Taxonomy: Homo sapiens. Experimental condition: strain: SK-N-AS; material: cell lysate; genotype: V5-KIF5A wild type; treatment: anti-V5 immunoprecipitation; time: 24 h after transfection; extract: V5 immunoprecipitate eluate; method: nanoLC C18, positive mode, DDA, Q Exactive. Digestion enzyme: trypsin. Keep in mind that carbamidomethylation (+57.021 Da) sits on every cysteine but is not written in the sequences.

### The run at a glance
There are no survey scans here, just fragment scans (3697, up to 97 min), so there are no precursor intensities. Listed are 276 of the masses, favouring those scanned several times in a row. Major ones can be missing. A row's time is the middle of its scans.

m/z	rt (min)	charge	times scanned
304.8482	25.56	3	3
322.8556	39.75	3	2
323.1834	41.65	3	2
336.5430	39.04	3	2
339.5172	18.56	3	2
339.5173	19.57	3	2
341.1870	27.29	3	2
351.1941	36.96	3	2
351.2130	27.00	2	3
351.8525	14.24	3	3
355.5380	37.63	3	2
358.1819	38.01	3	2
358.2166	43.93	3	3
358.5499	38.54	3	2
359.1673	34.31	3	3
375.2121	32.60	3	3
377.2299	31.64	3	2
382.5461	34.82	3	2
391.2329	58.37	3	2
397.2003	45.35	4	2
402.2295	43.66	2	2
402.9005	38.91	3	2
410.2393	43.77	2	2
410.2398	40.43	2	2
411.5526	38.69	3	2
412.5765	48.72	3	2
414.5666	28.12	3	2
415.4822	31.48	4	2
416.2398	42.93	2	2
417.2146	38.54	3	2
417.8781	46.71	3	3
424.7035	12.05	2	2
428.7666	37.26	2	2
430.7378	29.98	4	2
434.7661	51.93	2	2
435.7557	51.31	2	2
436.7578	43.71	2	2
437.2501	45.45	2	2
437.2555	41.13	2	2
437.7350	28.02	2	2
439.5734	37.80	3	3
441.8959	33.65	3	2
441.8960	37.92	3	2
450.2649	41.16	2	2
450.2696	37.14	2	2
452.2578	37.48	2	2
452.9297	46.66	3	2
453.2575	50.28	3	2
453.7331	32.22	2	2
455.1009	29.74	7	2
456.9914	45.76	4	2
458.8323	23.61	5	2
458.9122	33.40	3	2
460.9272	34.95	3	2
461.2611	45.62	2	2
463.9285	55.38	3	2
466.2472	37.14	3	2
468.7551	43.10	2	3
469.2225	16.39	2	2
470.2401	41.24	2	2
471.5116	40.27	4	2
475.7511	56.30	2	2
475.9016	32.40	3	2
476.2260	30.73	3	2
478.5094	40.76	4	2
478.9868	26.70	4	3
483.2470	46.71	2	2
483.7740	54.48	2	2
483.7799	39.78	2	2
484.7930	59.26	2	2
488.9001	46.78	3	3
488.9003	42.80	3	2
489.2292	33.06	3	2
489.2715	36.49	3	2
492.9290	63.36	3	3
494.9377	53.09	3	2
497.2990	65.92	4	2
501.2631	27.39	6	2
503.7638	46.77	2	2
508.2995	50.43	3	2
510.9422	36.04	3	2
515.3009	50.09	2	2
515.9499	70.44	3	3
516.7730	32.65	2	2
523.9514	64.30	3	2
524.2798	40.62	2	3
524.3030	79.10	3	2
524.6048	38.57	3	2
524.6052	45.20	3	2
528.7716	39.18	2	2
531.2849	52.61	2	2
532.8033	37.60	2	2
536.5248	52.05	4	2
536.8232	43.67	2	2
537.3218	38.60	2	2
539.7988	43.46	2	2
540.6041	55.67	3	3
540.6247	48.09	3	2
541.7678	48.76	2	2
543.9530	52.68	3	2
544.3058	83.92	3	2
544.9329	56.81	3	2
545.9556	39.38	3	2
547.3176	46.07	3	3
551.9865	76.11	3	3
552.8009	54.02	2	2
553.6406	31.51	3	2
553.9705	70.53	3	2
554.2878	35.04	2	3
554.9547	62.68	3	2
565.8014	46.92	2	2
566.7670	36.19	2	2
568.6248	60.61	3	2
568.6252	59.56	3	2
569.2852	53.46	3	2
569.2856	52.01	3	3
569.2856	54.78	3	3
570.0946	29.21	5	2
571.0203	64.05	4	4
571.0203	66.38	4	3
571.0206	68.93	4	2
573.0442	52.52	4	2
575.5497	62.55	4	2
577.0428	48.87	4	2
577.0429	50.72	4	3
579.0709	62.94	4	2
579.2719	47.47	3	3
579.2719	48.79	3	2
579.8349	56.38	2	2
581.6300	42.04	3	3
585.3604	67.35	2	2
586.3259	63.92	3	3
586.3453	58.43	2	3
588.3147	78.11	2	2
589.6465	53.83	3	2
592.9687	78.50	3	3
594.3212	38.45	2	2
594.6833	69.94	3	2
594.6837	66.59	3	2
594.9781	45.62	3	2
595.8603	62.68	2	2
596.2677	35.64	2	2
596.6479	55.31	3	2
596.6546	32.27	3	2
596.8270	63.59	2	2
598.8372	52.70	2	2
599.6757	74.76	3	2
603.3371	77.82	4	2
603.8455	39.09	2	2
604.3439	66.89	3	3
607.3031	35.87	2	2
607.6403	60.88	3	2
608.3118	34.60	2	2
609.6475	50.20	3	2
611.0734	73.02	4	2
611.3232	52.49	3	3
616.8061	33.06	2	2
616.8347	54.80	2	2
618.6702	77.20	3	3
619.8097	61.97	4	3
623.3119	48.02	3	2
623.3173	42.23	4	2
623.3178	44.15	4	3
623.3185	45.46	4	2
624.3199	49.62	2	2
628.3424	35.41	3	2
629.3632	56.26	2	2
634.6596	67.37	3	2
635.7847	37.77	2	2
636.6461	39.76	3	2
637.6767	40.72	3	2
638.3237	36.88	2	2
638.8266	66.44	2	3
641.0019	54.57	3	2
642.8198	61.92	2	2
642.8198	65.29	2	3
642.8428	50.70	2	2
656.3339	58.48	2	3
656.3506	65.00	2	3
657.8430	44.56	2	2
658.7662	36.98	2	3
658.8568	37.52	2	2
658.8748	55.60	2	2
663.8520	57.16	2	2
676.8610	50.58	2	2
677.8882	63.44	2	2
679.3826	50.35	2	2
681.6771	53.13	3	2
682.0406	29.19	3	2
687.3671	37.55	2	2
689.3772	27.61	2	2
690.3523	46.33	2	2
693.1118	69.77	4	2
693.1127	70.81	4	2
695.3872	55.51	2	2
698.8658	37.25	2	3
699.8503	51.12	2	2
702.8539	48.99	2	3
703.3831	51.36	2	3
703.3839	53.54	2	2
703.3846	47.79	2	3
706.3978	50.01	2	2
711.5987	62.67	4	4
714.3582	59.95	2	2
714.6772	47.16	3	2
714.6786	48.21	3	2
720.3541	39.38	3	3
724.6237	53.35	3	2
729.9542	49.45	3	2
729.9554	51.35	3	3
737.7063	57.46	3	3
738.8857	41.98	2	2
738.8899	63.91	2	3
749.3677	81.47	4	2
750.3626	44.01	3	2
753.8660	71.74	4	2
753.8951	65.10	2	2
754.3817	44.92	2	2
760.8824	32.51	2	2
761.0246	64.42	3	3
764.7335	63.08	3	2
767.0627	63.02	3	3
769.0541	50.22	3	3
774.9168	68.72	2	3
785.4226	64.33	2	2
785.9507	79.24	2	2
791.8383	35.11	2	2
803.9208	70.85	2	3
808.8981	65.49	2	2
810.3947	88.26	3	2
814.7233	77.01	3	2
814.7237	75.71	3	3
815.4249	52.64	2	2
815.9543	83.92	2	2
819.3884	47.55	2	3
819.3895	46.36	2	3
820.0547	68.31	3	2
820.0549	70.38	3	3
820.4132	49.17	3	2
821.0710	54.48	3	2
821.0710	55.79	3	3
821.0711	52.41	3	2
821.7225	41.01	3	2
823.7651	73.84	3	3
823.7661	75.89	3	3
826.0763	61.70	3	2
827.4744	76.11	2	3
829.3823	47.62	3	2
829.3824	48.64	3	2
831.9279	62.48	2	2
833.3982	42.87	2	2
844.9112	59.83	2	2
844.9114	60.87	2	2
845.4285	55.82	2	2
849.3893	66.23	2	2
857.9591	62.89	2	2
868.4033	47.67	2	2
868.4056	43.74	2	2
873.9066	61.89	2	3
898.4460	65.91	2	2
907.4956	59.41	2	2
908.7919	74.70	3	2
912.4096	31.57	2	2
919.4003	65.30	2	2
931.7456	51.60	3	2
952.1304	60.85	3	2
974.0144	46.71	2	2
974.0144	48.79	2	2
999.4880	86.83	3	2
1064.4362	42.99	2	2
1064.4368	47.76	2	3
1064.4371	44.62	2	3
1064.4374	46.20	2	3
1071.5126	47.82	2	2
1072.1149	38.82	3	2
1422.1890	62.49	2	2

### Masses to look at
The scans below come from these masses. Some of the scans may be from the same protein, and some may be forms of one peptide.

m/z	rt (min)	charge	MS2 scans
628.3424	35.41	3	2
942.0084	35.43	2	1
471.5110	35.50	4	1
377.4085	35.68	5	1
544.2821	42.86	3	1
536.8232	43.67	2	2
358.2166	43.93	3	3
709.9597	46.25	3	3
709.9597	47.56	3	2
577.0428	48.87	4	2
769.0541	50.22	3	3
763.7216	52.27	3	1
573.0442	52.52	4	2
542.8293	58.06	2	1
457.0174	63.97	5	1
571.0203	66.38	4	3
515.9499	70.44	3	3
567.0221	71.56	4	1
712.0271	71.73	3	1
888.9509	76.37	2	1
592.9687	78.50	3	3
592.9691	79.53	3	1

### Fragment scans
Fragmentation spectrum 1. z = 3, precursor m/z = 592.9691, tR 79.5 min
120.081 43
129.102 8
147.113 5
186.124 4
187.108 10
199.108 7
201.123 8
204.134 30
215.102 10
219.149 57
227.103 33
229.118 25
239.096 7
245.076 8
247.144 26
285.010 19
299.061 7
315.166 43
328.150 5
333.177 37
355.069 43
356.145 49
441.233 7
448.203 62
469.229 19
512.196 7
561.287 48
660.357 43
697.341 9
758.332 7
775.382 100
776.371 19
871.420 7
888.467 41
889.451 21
Ranking:
1. FVSSPEEILDVIDEGK: 0.99
Ions assigned:
immonium F 120.081
y1-18 129.102
y1 147.113
y2-18 186.124
y2-17 187.108
int. PE-28 199.108
int. LD-28 201.123
y2 204.134
int. DV 215.102
a2 219.149
int. PE 227.103
int. LD 229.118
int. DE 245.076
b2 247.144
y3-18 315.166
y3 333.177
int. PEE 356.145
y4 448.203
int. PEEI 469.229
y5 561.287
y6 660.357
int. PEEILD 697.341
b7-18 758.332
y7 775.382
b8-18 871.420
y8 888.467

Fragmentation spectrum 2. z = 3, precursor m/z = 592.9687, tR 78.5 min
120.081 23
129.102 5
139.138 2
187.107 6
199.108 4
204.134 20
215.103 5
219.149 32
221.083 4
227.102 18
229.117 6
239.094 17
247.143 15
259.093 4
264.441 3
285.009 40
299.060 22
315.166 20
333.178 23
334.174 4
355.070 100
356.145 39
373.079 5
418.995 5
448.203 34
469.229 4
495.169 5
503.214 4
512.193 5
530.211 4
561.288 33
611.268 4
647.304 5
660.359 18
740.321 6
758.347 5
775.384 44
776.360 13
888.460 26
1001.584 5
Same precursor as scan 1. Shared peaks include scan 1's b2, y2, y3, y4, y5, y6, y7 and y8.
Ranking:
1. FVSSPEEILDVIDEGK: 0.99
Ions assigned:
immonium F 120.081
y1-18 129.102
y2-17 187.107
int. PE-28 199.108
y2 204.134
int. DV 215.103
a2 219.149
int. PE 227.102
int. LD 229.117
b2 247.143
int. EE 259.093
y3-18 315.166
y3 333.178
b3 334.174
int. PEE 356.145
y4 448.203
int. PEEI 469.229
y5 561.288
b6 647.304
y6 660.359
b7-18 758.347
y7 775.384
b7 776.360
y8 888.460

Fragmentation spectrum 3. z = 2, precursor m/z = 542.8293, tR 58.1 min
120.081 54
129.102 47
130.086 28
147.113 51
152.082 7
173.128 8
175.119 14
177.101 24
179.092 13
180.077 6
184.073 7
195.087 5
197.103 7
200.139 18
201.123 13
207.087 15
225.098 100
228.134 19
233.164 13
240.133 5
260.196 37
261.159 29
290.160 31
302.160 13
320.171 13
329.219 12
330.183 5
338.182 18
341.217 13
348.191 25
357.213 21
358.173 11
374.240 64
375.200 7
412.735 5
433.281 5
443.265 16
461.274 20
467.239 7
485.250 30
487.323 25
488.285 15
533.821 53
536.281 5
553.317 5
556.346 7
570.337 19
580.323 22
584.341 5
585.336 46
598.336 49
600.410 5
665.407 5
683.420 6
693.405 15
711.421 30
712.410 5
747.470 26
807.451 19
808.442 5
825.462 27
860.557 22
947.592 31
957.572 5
Ranking:
1. HSIFLINIK: 0.99
Ions assigned:
immonium F 120.081
y1-18 129.102
y1-17 130.086
y1 147.113
int. SI-28 173.128
a2 197.103
int. IN-28 200.139
int. SI 201.123
b2-18 207.087
b2 225.098
int. IN 228.134
int. IF-28 233.164
y2 260.196
int. IF 261.159
b3-18 320.171
int. SIF-18 330.183
b3 338.182
int. LIN 341.217
int. SIF 348.191
y3-17 357.213
y3 374.240
int. SIFL 461.274
b4-18 467.239
b4 485.250
y4 487.323
int. FLIN 488.285
precursor-18^2 533.821
a5 570.337
b5-18 580.323
b5 598.336
y5 600.410
a6 683.420
b6-18 693.405
b6 711.421
y6 747.470
b7-18 807.451
b7-17 808.442
b7 825.462
y7 860.557
y8 947.592

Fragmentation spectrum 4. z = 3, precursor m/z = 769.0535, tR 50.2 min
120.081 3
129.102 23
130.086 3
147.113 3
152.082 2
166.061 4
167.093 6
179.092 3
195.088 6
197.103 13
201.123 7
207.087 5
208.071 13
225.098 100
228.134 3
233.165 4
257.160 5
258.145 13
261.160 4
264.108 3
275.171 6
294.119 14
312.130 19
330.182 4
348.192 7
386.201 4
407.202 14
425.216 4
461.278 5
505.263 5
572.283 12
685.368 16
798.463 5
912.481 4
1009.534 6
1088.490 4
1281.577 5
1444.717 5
Ranking:
1. SHSIFLINIKQENM[Oxidation]ETEQK: 0.99
Ions assigned:
immonium F 120.081
y1-18 129.102
y1-17 130.086
y1 147.113
a2 197.103
int. SI 201.123
b2-18 207.087
b2 225.098
int. IN 228.134
int. IF-28 233.165
y2-18 257.160
y2-17 258.145
int. IF 261.160
y2 275.171
b3-18 294.119
b3 312.130
int. SIF-18 330.182
int. SIF 348.192
y3-18 386.201
b4-18 407.202
b4 425.216
int. SIFL 461.278
y4 505.263
b5 572.283
b6 685.368
b7 798.463
b8 912.481
y9-64 1088.490

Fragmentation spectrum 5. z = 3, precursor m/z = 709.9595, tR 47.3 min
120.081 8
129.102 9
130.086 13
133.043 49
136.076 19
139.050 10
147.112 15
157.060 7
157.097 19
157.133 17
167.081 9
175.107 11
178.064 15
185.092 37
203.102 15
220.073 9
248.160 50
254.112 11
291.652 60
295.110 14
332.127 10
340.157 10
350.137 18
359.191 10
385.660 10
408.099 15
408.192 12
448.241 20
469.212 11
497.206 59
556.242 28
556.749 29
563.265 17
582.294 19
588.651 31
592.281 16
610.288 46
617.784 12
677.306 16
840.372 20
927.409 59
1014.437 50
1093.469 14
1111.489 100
Ranking:
1. TTM[Oxidation]FICCSPSSYNDAETK: 0.99
Ions assigned:
immonium F 120.081
y1-18 129.102
y1-17 130.086
immonium C(cam) 133.043
immonium Y 136.076
y1 147.112
a2 175.107
b2-18 185.092
b2 203.102
y2 248.160
int. M[Oxidation]F 295.110
b3-18 332.127
b3 350.137
y3-18 359.191
int. CCS 408.099
int. M[Oxidation]FI 408.192
y4 448.241
a4 469.212
b4 497.206
y10^2 556.242
y5 563.265
a5 582.294
b5-18 592.281
b5 610.288
y6 677.306
y7 840.372
y8 927.409
y9 1014.437
y10-18 1093.469
y10 1111.489

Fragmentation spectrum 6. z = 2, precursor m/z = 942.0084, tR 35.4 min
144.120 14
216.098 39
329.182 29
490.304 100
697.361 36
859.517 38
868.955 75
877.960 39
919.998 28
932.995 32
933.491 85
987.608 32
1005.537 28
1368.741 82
Ranking:
1. TNLSVHEDKNRVPFVK: 0.90
Ions assigned:
b2 216.098
b3 329.182
y4 490.304
b12^2 697.361
y7 859.517
b15^2 868.955
precursor-18^2 932.995
precursor-17^2 933.491
y8 987.608
y11 1368.741

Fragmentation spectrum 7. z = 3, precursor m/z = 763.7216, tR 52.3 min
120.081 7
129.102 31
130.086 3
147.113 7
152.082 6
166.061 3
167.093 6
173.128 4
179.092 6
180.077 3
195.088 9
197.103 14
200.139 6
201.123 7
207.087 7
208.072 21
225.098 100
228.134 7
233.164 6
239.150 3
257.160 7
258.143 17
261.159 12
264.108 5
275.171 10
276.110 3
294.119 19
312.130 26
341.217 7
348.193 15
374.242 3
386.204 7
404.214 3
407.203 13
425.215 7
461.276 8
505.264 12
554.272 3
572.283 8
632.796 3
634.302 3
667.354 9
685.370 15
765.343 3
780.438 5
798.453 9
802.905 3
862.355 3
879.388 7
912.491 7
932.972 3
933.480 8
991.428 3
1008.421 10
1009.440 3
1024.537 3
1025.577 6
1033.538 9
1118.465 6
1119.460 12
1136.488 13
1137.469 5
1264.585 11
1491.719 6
Relative to scan 4, this peptide measures about 16.00 Da lighter. The peaks in common include scan 4's b4, b5, b6, b7, b8, y1, y2 and y4.
Ranking:
1. SHSIFLINIKQENMETEQK: 0.99
Ions assigned:
immonium F 120.081
y1-18 129.102
y1-17 130.086
y1 147.113
int. SI-28 173.128
a2 197.103
int. IN-28 200.139
int. SI 201.123
b2-18 207.087
b2 225.098
int. IN 228.134
int. IF-28 233.164
y2-18 257.160
y2-17 258.143
int. IF 261.159
y2 275.171
b3-18 294.119
b3 312.130
int. LIN 341.217
int. SIF 348.193
int. IFL 374.242
y3-18 386.204
y3 404.214
b4-18 407.203
b4 425.215
int. SIFL 461.276
y4 505.264
b5-18 554.272
b5 572.283
y10^2 632.796
y5 634.302
b6-18 667.354
b6 685.370
y6 765.343
b7-18 780.438
b7 798.453
y13^2 802.905
y7-17 862.355
y7 879.388
b8 912.491
y15^2 932.972
y8 1008.421
b9 1025.577
y9-18 1118.465
y9-17 1119.460
y9 1136.488
y10 1264.585
y12 1491.719

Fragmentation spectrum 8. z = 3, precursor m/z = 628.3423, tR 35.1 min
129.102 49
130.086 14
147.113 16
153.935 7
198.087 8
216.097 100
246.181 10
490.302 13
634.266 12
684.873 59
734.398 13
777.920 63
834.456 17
Ranking:
1. TNLSVHEDKNRVPFVK: 0.90
Ions assigned:
y1-18 129.102
y1-17 130.086
y1 147.113
b2-18 198.087
b2 216.097
y2 246.181
y4 490.302
y11^2 684.873
y12^2 734.398
y13^2 777.920
y14^2 834.456

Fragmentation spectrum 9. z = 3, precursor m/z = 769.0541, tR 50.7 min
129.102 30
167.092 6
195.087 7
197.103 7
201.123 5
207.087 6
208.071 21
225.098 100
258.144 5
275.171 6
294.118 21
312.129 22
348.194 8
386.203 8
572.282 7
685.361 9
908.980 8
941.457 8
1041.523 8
Same precursor as scan 4. The peaks in common include scan 4's b2, b3, b5, b6 and y2.
Ranking:
1. SHSIFLINIKQENM[Oxidation]ETEQK: 0.90
Ions assigned:
y1-18 129.102
a2 197.103
int. SI 201.123
b2-18 207.087
b2 225.098
y2-17 258.144
y2 275.171
b3-18 294.118
b3 312.129
int. SIF 348.194
y3-18 386.203
b5 572.282
b6 685.361

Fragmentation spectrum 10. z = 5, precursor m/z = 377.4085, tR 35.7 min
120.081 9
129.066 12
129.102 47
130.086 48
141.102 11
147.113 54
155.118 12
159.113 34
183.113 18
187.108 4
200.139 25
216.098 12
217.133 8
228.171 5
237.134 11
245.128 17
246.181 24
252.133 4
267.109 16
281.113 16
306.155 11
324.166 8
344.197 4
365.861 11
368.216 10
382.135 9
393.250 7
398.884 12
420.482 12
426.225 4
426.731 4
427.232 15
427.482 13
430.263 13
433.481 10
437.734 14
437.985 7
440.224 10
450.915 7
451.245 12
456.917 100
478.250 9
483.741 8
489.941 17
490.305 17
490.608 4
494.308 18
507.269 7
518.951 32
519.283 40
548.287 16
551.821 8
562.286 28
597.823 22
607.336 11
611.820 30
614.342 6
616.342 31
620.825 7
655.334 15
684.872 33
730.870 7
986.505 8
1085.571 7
The same neutral mass as scan 8, at another charge. The peaks in common include that scan's b2, y1, y2, y4 and y11^2.
Ranking:
1. TNLSVHEDKNRVPFVK: 0.99
Ions assigned:
immonium F 120.081
y1-18 129.102
y1-17 130.086
y1 147.113
int. SV-28 159.113
int. SV 187.108
b2 216.098
int. PF-28 217.133
y2-18 228.171
int. VH 237.134
int. PF 245.128
y2 246.181
int. HE 267.109
int. SVH-18 306.155
int. SVH 324.166
int. VPF 344.197
y9^3 368.216
int. HED 382.135
y3 393.250
y7^2 430.263
y11^3 456.917
y12^3 489.941
y4 490.305
y8^2 494.308
y13^3 518.951
y13^3 13C 519.283
y9^2 551.821
y10-18^2 607.336
y10^2 616.342
y11^2 684.872

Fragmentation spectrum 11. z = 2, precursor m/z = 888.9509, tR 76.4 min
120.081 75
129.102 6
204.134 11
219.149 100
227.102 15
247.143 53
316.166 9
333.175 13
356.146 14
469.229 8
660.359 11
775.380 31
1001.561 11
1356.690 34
The same neutral mass as scan 1, at another charge, but 3 min earlier. Shared peaks include scan 1's b2, y2, y3, y6 and y7.
Ranking:
1. FVSSPEEILDVIDEGK: 0.90
Ions assigned:
immonium F 120.081
y1-18 129.102
y2 204.134
a2 219.149
int. PE 227.102
b2 247.143
b3-18 316.166
y3 333.175
int. PEE 356.146
int. PEEI 469.229
y6 660.359
y7 775.380
y9 1001.561
y12 1356.690

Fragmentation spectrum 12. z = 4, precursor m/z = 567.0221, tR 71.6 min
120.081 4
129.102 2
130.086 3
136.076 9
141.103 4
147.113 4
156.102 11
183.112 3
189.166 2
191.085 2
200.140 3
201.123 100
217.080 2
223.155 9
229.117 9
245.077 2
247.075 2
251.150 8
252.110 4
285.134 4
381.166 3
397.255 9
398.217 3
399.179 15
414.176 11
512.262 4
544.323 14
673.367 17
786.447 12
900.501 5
Ranking:
1. DIFNHIYSMDENLEFHIK: 0.90
Ions assigned:
immonium F 120.081
y1-18 129.102
y1-17 130.086
immonium Y 136.076
y1 147.113
a2 201.123
int. DE-28 217.080
int. HI-28 223.155
b2 229.117
int. DE 245.077
int. MD 247.075
int. HI 251.150
int. NH 252.110
int. FH 285.134
y3 397.255
int. FHI 398.217
int. FNH 399.179
int. EFH 414.176
int. IFNH 512.262
y4 544.323
y5 673.367
y6 786.447
y7 900.501

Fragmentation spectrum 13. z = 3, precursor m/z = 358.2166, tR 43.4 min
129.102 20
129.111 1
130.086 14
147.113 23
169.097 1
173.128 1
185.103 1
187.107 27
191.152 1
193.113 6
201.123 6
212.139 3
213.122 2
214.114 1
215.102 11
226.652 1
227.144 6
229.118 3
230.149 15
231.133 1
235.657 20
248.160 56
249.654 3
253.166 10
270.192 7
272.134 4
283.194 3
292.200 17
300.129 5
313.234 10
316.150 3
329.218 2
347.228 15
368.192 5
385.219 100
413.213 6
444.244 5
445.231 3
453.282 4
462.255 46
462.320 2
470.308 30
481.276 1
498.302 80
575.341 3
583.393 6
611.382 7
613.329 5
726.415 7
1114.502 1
Ranking:
1. IRDLLDVTK: 0.99
Ions assigned:
y1-18 129.102
y1-17 130.086
y1 147.113
int. VT-28 173.128
int. DV-28 187.107
b3^2 193.113
int. VT 201.123
int. DV 215.102
int. DL 229.118
y2-18 230.149
y2-17 231.133
y2 248.160
b4^2 249.654
b2-17 253.166
b2 270.192
int. RD 272.134
int. DVT 316.150
y3-18 329.218
y3 347.228
b3-17 368.192
b3 385.219
y4-18 444.244
y4-17 445.231
y4 462.255
a4 470.308
b4-17 481.276
b4 498.302
y5 575.341
a5 583.393
b5 611.382
b6 726.415

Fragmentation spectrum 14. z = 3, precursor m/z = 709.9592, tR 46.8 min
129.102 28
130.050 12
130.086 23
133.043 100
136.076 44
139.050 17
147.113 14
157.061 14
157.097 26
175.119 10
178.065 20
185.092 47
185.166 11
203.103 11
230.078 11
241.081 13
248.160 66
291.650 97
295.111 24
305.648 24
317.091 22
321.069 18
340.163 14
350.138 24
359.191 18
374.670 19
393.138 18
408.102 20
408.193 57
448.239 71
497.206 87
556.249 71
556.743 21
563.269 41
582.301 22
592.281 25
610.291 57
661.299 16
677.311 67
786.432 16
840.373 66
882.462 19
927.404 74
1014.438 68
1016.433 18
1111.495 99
Same precursor as scan 5. Shared peaks include scan 5's y4, y5, y6, y7, y8, y9, y10 and y10^2.
Ranking:
1. TTM[Oxidation]FICCSPSSYNDAETK: 0.99
Ions assigned:
y1-18 129.102
y1-17 130.086
immonium C(cam) 133.043
immonium Y 136.076
y1 147.113
b2-18 185.092
b2 203.103
int. ND 230.078
y2 248.160
int. M[Oxidation]F 295.111
int. CC 321.069
b3 350.138
y3-18 359.191
int. YND 393.138
int. CCS 408.102
int. M[Oxidation]FI 408.193
y4 448.239
b4 497.206
y10^2 556.249
y5 563.269
b5-18 592.281
b5 610.291
y6 677.311
y7 840.373
y8 927.404
y9 1014.438
y10 1111.495

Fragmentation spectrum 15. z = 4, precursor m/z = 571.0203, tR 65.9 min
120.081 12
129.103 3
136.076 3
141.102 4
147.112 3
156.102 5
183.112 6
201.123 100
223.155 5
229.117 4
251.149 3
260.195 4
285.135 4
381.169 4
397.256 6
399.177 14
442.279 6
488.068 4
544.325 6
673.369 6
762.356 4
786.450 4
Against scan 12, the neutral mass is about 15.99 Da heavier. Recurring here: that scan's b2, y1, y3, y4, y5 and y6.
Ranking:
1. DIFNHIYSM[Oxidation]DENLEFHIK: 0.90
Ions assigned:
immonium F 120.081
y1-18 129.103
immonium Y 136.076
y1 147.112
a2 201.123
int. HI-28 223.155
b2 229.117
int. HI 251.149
y2 260.195
int. FH 285.135
y3 397.256
int. FNH 399.177
y4 544.325
y5 673.369
y12-18^2 762.356
y6 786.450

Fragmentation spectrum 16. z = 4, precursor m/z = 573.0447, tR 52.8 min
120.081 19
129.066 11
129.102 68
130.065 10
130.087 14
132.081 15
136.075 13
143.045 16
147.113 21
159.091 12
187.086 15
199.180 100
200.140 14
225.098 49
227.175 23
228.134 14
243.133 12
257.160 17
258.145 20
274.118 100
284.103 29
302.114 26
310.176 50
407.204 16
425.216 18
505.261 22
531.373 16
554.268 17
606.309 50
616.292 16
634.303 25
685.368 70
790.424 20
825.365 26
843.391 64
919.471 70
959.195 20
Same neutral mass as scan 7, at another charge. The peaks in common include scan 7's b2, b4, b6, y1, y4 and y5.
Ranking:
1. SHSIFLINIKQENMETEQK: 0.90
Ions assigned:
immonium F 120.081
y1-18 129.102
y1-17 130.087
y1 147.113
b2 225.098
y2-18 257.160
y2-17 258.145
b4-18 407.204
b4 425.216
y4 505.261
b5-18 554.268
y5-18 616.292
y5 634.303
b6 685.368

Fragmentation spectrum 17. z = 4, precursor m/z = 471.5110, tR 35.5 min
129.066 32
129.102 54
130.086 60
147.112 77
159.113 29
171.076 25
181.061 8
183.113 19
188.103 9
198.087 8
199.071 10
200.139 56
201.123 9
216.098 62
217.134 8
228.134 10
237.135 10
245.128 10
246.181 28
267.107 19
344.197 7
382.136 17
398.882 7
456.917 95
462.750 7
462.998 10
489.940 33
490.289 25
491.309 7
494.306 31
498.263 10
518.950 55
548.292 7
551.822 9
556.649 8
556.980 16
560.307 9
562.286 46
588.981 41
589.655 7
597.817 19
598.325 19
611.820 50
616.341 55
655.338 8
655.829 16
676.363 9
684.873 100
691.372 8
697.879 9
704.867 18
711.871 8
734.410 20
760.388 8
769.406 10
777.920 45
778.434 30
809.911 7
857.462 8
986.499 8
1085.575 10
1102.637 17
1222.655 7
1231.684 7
The same neutral mass as scan 10, at another charge and at about the same time. Shared peaks include that scan's y2, y8^2, y9^2, y10^2, y11^2, y11^3, y12^3 and y13^3.
Ranking:
1. TNLSVHEDKNRVPFVK: 0.99
Ions assigned:
y1-18 129.102
y1-17 130.086
y1 147.112
int. LS-18 183.113
a2 188.103
b2-18 198.087
b2-17 199.071
int. NL-28 200.139
int. LS 201.123
b2 216.098
int. PF-28 217.134
int. NL 228.134
int. VH 237.135
int. PF 245.128
y2 246.181
int. HE 267.107
int. VPF 344.197
int. HED 382.136
y11^3 456.917
y12^3 489.940
y8^2 494.306
y13^3 518.950
y9^2 551.822
y14^3 556.649
y10^2 616.341
y11-17^2 676.363
y11^2 684.873
y12^2 734.410
y13-17^2 769.406
y13^2 777.920
y9 1102.637
y10 1231.684

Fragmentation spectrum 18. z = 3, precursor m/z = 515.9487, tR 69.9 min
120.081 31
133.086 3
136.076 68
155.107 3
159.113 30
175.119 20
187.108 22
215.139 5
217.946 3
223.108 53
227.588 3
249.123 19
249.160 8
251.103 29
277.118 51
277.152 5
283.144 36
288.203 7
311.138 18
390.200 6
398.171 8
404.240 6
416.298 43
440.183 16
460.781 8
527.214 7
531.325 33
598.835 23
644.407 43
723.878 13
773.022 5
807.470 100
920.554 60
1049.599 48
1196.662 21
Ranking:
1. VSYFEIYLDKIR: 0.99
Ions assigned:
immonium F 120.081
immonium Y 136.076
a2 159.113
y1 175.119
b2 187.108
int. SY-28 223.108
int. FE-28 249.123
int. SY 251.103
int. FE 277.118
int. YF-28 283.144
y2 288.203
int. YF 311.138
int. FEI 390.200
int. SYF 398.171
y6^2 404.240
y3 416.298
int. YFE 440.183
y7^2 460.781
int. SYFE 527.214
y4 531.325
y9^2 598.835
y5 644.407
y11^2 723.878
y6 807.470
y7 920.554
y8 1049.599
y9 1196.662

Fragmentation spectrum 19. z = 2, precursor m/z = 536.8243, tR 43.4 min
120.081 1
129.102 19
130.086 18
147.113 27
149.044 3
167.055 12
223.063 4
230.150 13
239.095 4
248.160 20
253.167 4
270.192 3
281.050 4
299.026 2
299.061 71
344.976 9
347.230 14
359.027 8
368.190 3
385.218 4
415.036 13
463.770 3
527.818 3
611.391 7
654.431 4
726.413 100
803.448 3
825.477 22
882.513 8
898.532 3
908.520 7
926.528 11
The same neutral mass as scan 13, at another charge and at about the same time. Shared peaks include scan 13's b2, b3, b5, b6, y1, y2 and y3.
Ranking:
1. IRDLLDVTK: 0.90
Ions assigned:
y1-18 129.102
y1-17 130.086
y1 147.113
y2-18 230.150
y2 248.160
b2-17 253.167
b2 270.192
y3 347.230
b3-17 368.190
b3 385.218
b8^2 463.770
precursor-18^2 527.818
b5 611.391
b6 726.413
y7 803.448
b7 825.477
a8 898.532
b8-18 908.520
b8 926.528

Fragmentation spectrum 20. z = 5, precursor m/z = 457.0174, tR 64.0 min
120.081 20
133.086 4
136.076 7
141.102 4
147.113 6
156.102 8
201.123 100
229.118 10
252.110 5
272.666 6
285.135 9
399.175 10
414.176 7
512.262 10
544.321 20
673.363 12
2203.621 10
The same neutral mass as scan 15, at another charge, but 2 min earlier. Shared peaks include scan 15's b2, y1, y4 and y5.
Ranking:
1. DIFNHIYSM[Oxidation]DENLEFHIK: 0.60
Ions assigned:
immonium F 120.081
immonium Y 136.076
y1 147.113
a2 201.123
b2 229.118
int. NH 252.110
y4^2 272.666
int. FH 285.135
int. FNH 399.175
int. EFH 414.176
int. IFNH 512.262
y4 544.321
y5 673.363

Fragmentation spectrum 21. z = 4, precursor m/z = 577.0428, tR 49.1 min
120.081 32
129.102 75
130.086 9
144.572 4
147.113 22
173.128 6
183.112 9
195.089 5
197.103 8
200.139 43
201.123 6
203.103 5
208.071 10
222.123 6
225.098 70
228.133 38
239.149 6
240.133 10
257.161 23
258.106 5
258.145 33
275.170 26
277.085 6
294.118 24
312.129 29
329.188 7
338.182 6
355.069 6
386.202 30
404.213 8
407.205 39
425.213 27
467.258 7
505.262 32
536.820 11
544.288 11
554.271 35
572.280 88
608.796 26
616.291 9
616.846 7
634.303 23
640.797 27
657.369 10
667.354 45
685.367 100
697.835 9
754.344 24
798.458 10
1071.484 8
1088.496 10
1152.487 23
The same neutral mass as scan 9, at another charge, but 2 min earlier. Shared peaks include that scan's b2, b3, b5, b6 and y2.
Ranking:
1. SHSIFLINIKQENM[Oxidation]ETEQK: 0.99
Ions assigned:
immonium F 120.081
y1-18 129.102
y1-17 130.086
y1 147.113
int. SI-28 173.128
int. SI-18 183.112
a2 197.103
int. IN-28 200.139
int. SI 201.123
b2 225.098
int. IN 228.133
y2-18 257.161
int. QE 258.106
y2-17 258.145
y2 275.170
int. M[Oxidation]E 277.085
b3-18 294.118
b3 312.129
int. HSI 338.182
y3-18 386.202
y3 404.213
b4-18 407.205
b4 425.213
y4 505.262
a5 544.288
b5-18 554.271
b5 572.280
y10-64^2 608.796
y5-18 616.291
y5 634.303
y10^2 640.797
a6 657.369
b6-18 667.354
b6 685.367
y12^2 754.344
b7 798.458
y9 1152.487

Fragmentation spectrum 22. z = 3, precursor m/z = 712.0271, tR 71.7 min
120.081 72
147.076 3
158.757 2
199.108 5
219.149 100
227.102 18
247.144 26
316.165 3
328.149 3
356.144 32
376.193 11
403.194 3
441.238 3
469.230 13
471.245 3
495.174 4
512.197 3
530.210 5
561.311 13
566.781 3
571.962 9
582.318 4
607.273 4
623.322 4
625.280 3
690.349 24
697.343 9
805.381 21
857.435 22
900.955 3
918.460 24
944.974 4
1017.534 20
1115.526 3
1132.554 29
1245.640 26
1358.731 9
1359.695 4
Relative to scan 11, the neutral mass is about 357.17 Da heavier. The peaks in common include that scan's b2. Moved by the same mass: scan 11's y2 to 561.311 (y5 here), y3 to 690.349 (y6 here), y6 to 1017.534 (y9 here), y7 to 1132.554 (y10 here), y9 to 1358.731 (y12 here).
Ranking:
1. FVSSPEEILDVIDEGKSNR: 0.99
Ions assigned:
immonium F 120.081
int. PE-28 199.108
a2 219.149
int. PE 227.102
b2 247.144
b3-18 316.165
int. PEE 356.144
y3 376.193
y7^2 403.194
int. PEEI 469.230
int. EILD 471.245
y5 561.311
y10^2 566.781
y11^2 623.322
y6 690.349
int. PEEILD 697.343
y7 805.381
y15^2 857.435
y16^2 900.955
y8 918.460
y9 1017.534
y10-17 1115.526
y10 1132.554
y11 1245.640
y12 1358.731

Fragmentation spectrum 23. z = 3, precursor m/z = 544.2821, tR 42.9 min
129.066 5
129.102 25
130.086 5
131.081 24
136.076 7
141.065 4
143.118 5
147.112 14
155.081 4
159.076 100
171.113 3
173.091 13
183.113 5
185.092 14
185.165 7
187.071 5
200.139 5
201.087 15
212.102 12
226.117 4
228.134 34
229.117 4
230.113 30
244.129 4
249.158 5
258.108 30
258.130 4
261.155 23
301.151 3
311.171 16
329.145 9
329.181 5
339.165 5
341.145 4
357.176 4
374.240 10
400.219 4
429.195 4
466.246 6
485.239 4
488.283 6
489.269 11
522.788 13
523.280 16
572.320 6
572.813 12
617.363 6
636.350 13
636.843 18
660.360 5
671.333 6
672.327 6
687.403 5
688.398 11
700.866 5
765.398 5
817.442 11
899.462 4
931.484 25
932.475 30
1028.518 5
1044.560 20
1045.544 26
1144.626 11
Ranking:
1. TGAEGAVLDEAKN[Deamidated]INK: 0.98
Ions assigned:
int. GA 129.066
y1-18 129.102
y1-17 130.086
y2^2 131.081
b2-18 141.065
int. AV-28 143.118
y1 147.112
b2 159.076
int. AV 171.113
int. AE-28 173.091
int. EG 187.071
int. AK 200.139
int. AE 201.087
b3-18 212.102
int. IN 228.134
int. LD 229.117
b3 230.113
y2-17 244.129
int. GAE 258.108
y2 261.155
int. EAK-18 311.171
int. AEGA 329.145
int. EAK 329.181
b4-18 341.145
int. EGAV 357.176
y3 374.240
y7-18^2 400.219
int. LDEA 429.195
y4 489.269
y9^2 523.280
y10^2 572.813
y5 617.363
y12^2 636.843
y6 688.398
y15^2 765.398
y7 817.442
y8 932.475
y9-17 1028.518
y9 1045.544
y10 1144.626

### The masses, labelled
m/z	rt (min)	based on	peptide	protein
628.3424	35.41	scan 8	TNLSVHEDKNRVPFVK	KIF5A
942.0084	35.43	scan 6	TNLSVHEDKNRVPFVK	KIF5A
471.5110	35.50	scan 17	TNLSVHEDKNRVPFVK	KIF5A
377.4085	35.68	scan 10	TNLSVHEDKNRVPFVK	KIF5A
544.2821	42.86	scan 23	TGAEGAVLDEAKN[Deamidated]INK	KIF5A (or a close relative)
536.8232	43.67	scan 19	IRDLLDVTK	KIF5A
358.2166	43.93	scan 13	IRDLLDVTK	KIF5A
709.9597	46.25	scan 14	TTM[Oxidation]FICCSPSSYNDAETK	KIF5A
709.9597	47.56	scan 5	TTM[Oxidation]FICCSPSSYNDAETK	KIF5A
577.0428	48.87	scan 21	SHSIFLINIKQENM[Oxidation]ETEQK	KIF5A
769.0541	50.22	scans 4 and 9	SHSIFLINIKQENM[Oxidation]ETEQK	KIF5A
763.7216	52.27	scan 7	SHSIFLINIKQENMETEQK	KIF5A
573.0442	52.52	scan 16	SHSIFLINIKQENMETEQK	KIF5A
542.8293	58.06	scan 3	HSIFLINIK	KIF5A (or a close relative)
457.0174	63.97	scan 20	DIFNHIYSM[Oxidation]DENLEFHIK (uncertain)	KIF5A, if the peptide is right
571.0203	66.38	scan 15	DIFNHIYSM[Oxidation]DENLEFHIK	KIF5A
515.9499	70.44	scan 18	VSYFEIYLDKIR	KIF5A (or a close relative)
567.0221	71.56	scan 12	DIFNHIYSMDENLEFHIK	KIF5A
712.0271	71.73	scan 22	FVSSPEEILDVIDEGKSNR	KIF5A
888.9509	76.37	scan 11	FVSSPEEILDVIDEGK	KIF5A
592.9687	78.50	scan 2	FVSSPEEILDVIDEGK	KIF5A
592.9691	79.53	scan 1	FVSSPEEILDVIDEGK	KIF5A

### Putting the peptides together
- Scans 1, 2, 3, 4, 5, 6, 7, 8, 9, 10, 11, 12, 13, 14, 15, 16, 17, 18, 19, 21, 22 and 23: 10 peptides of Kinesin heavy chain isoform 5A (KIF5A, Q12840). These scans cover residues 115-167, 173-191, 205-223, 242-257 and 298-315 of its 1032 residues. 3 of the peptides could also come from a close relative. Scan 20 may belong here too.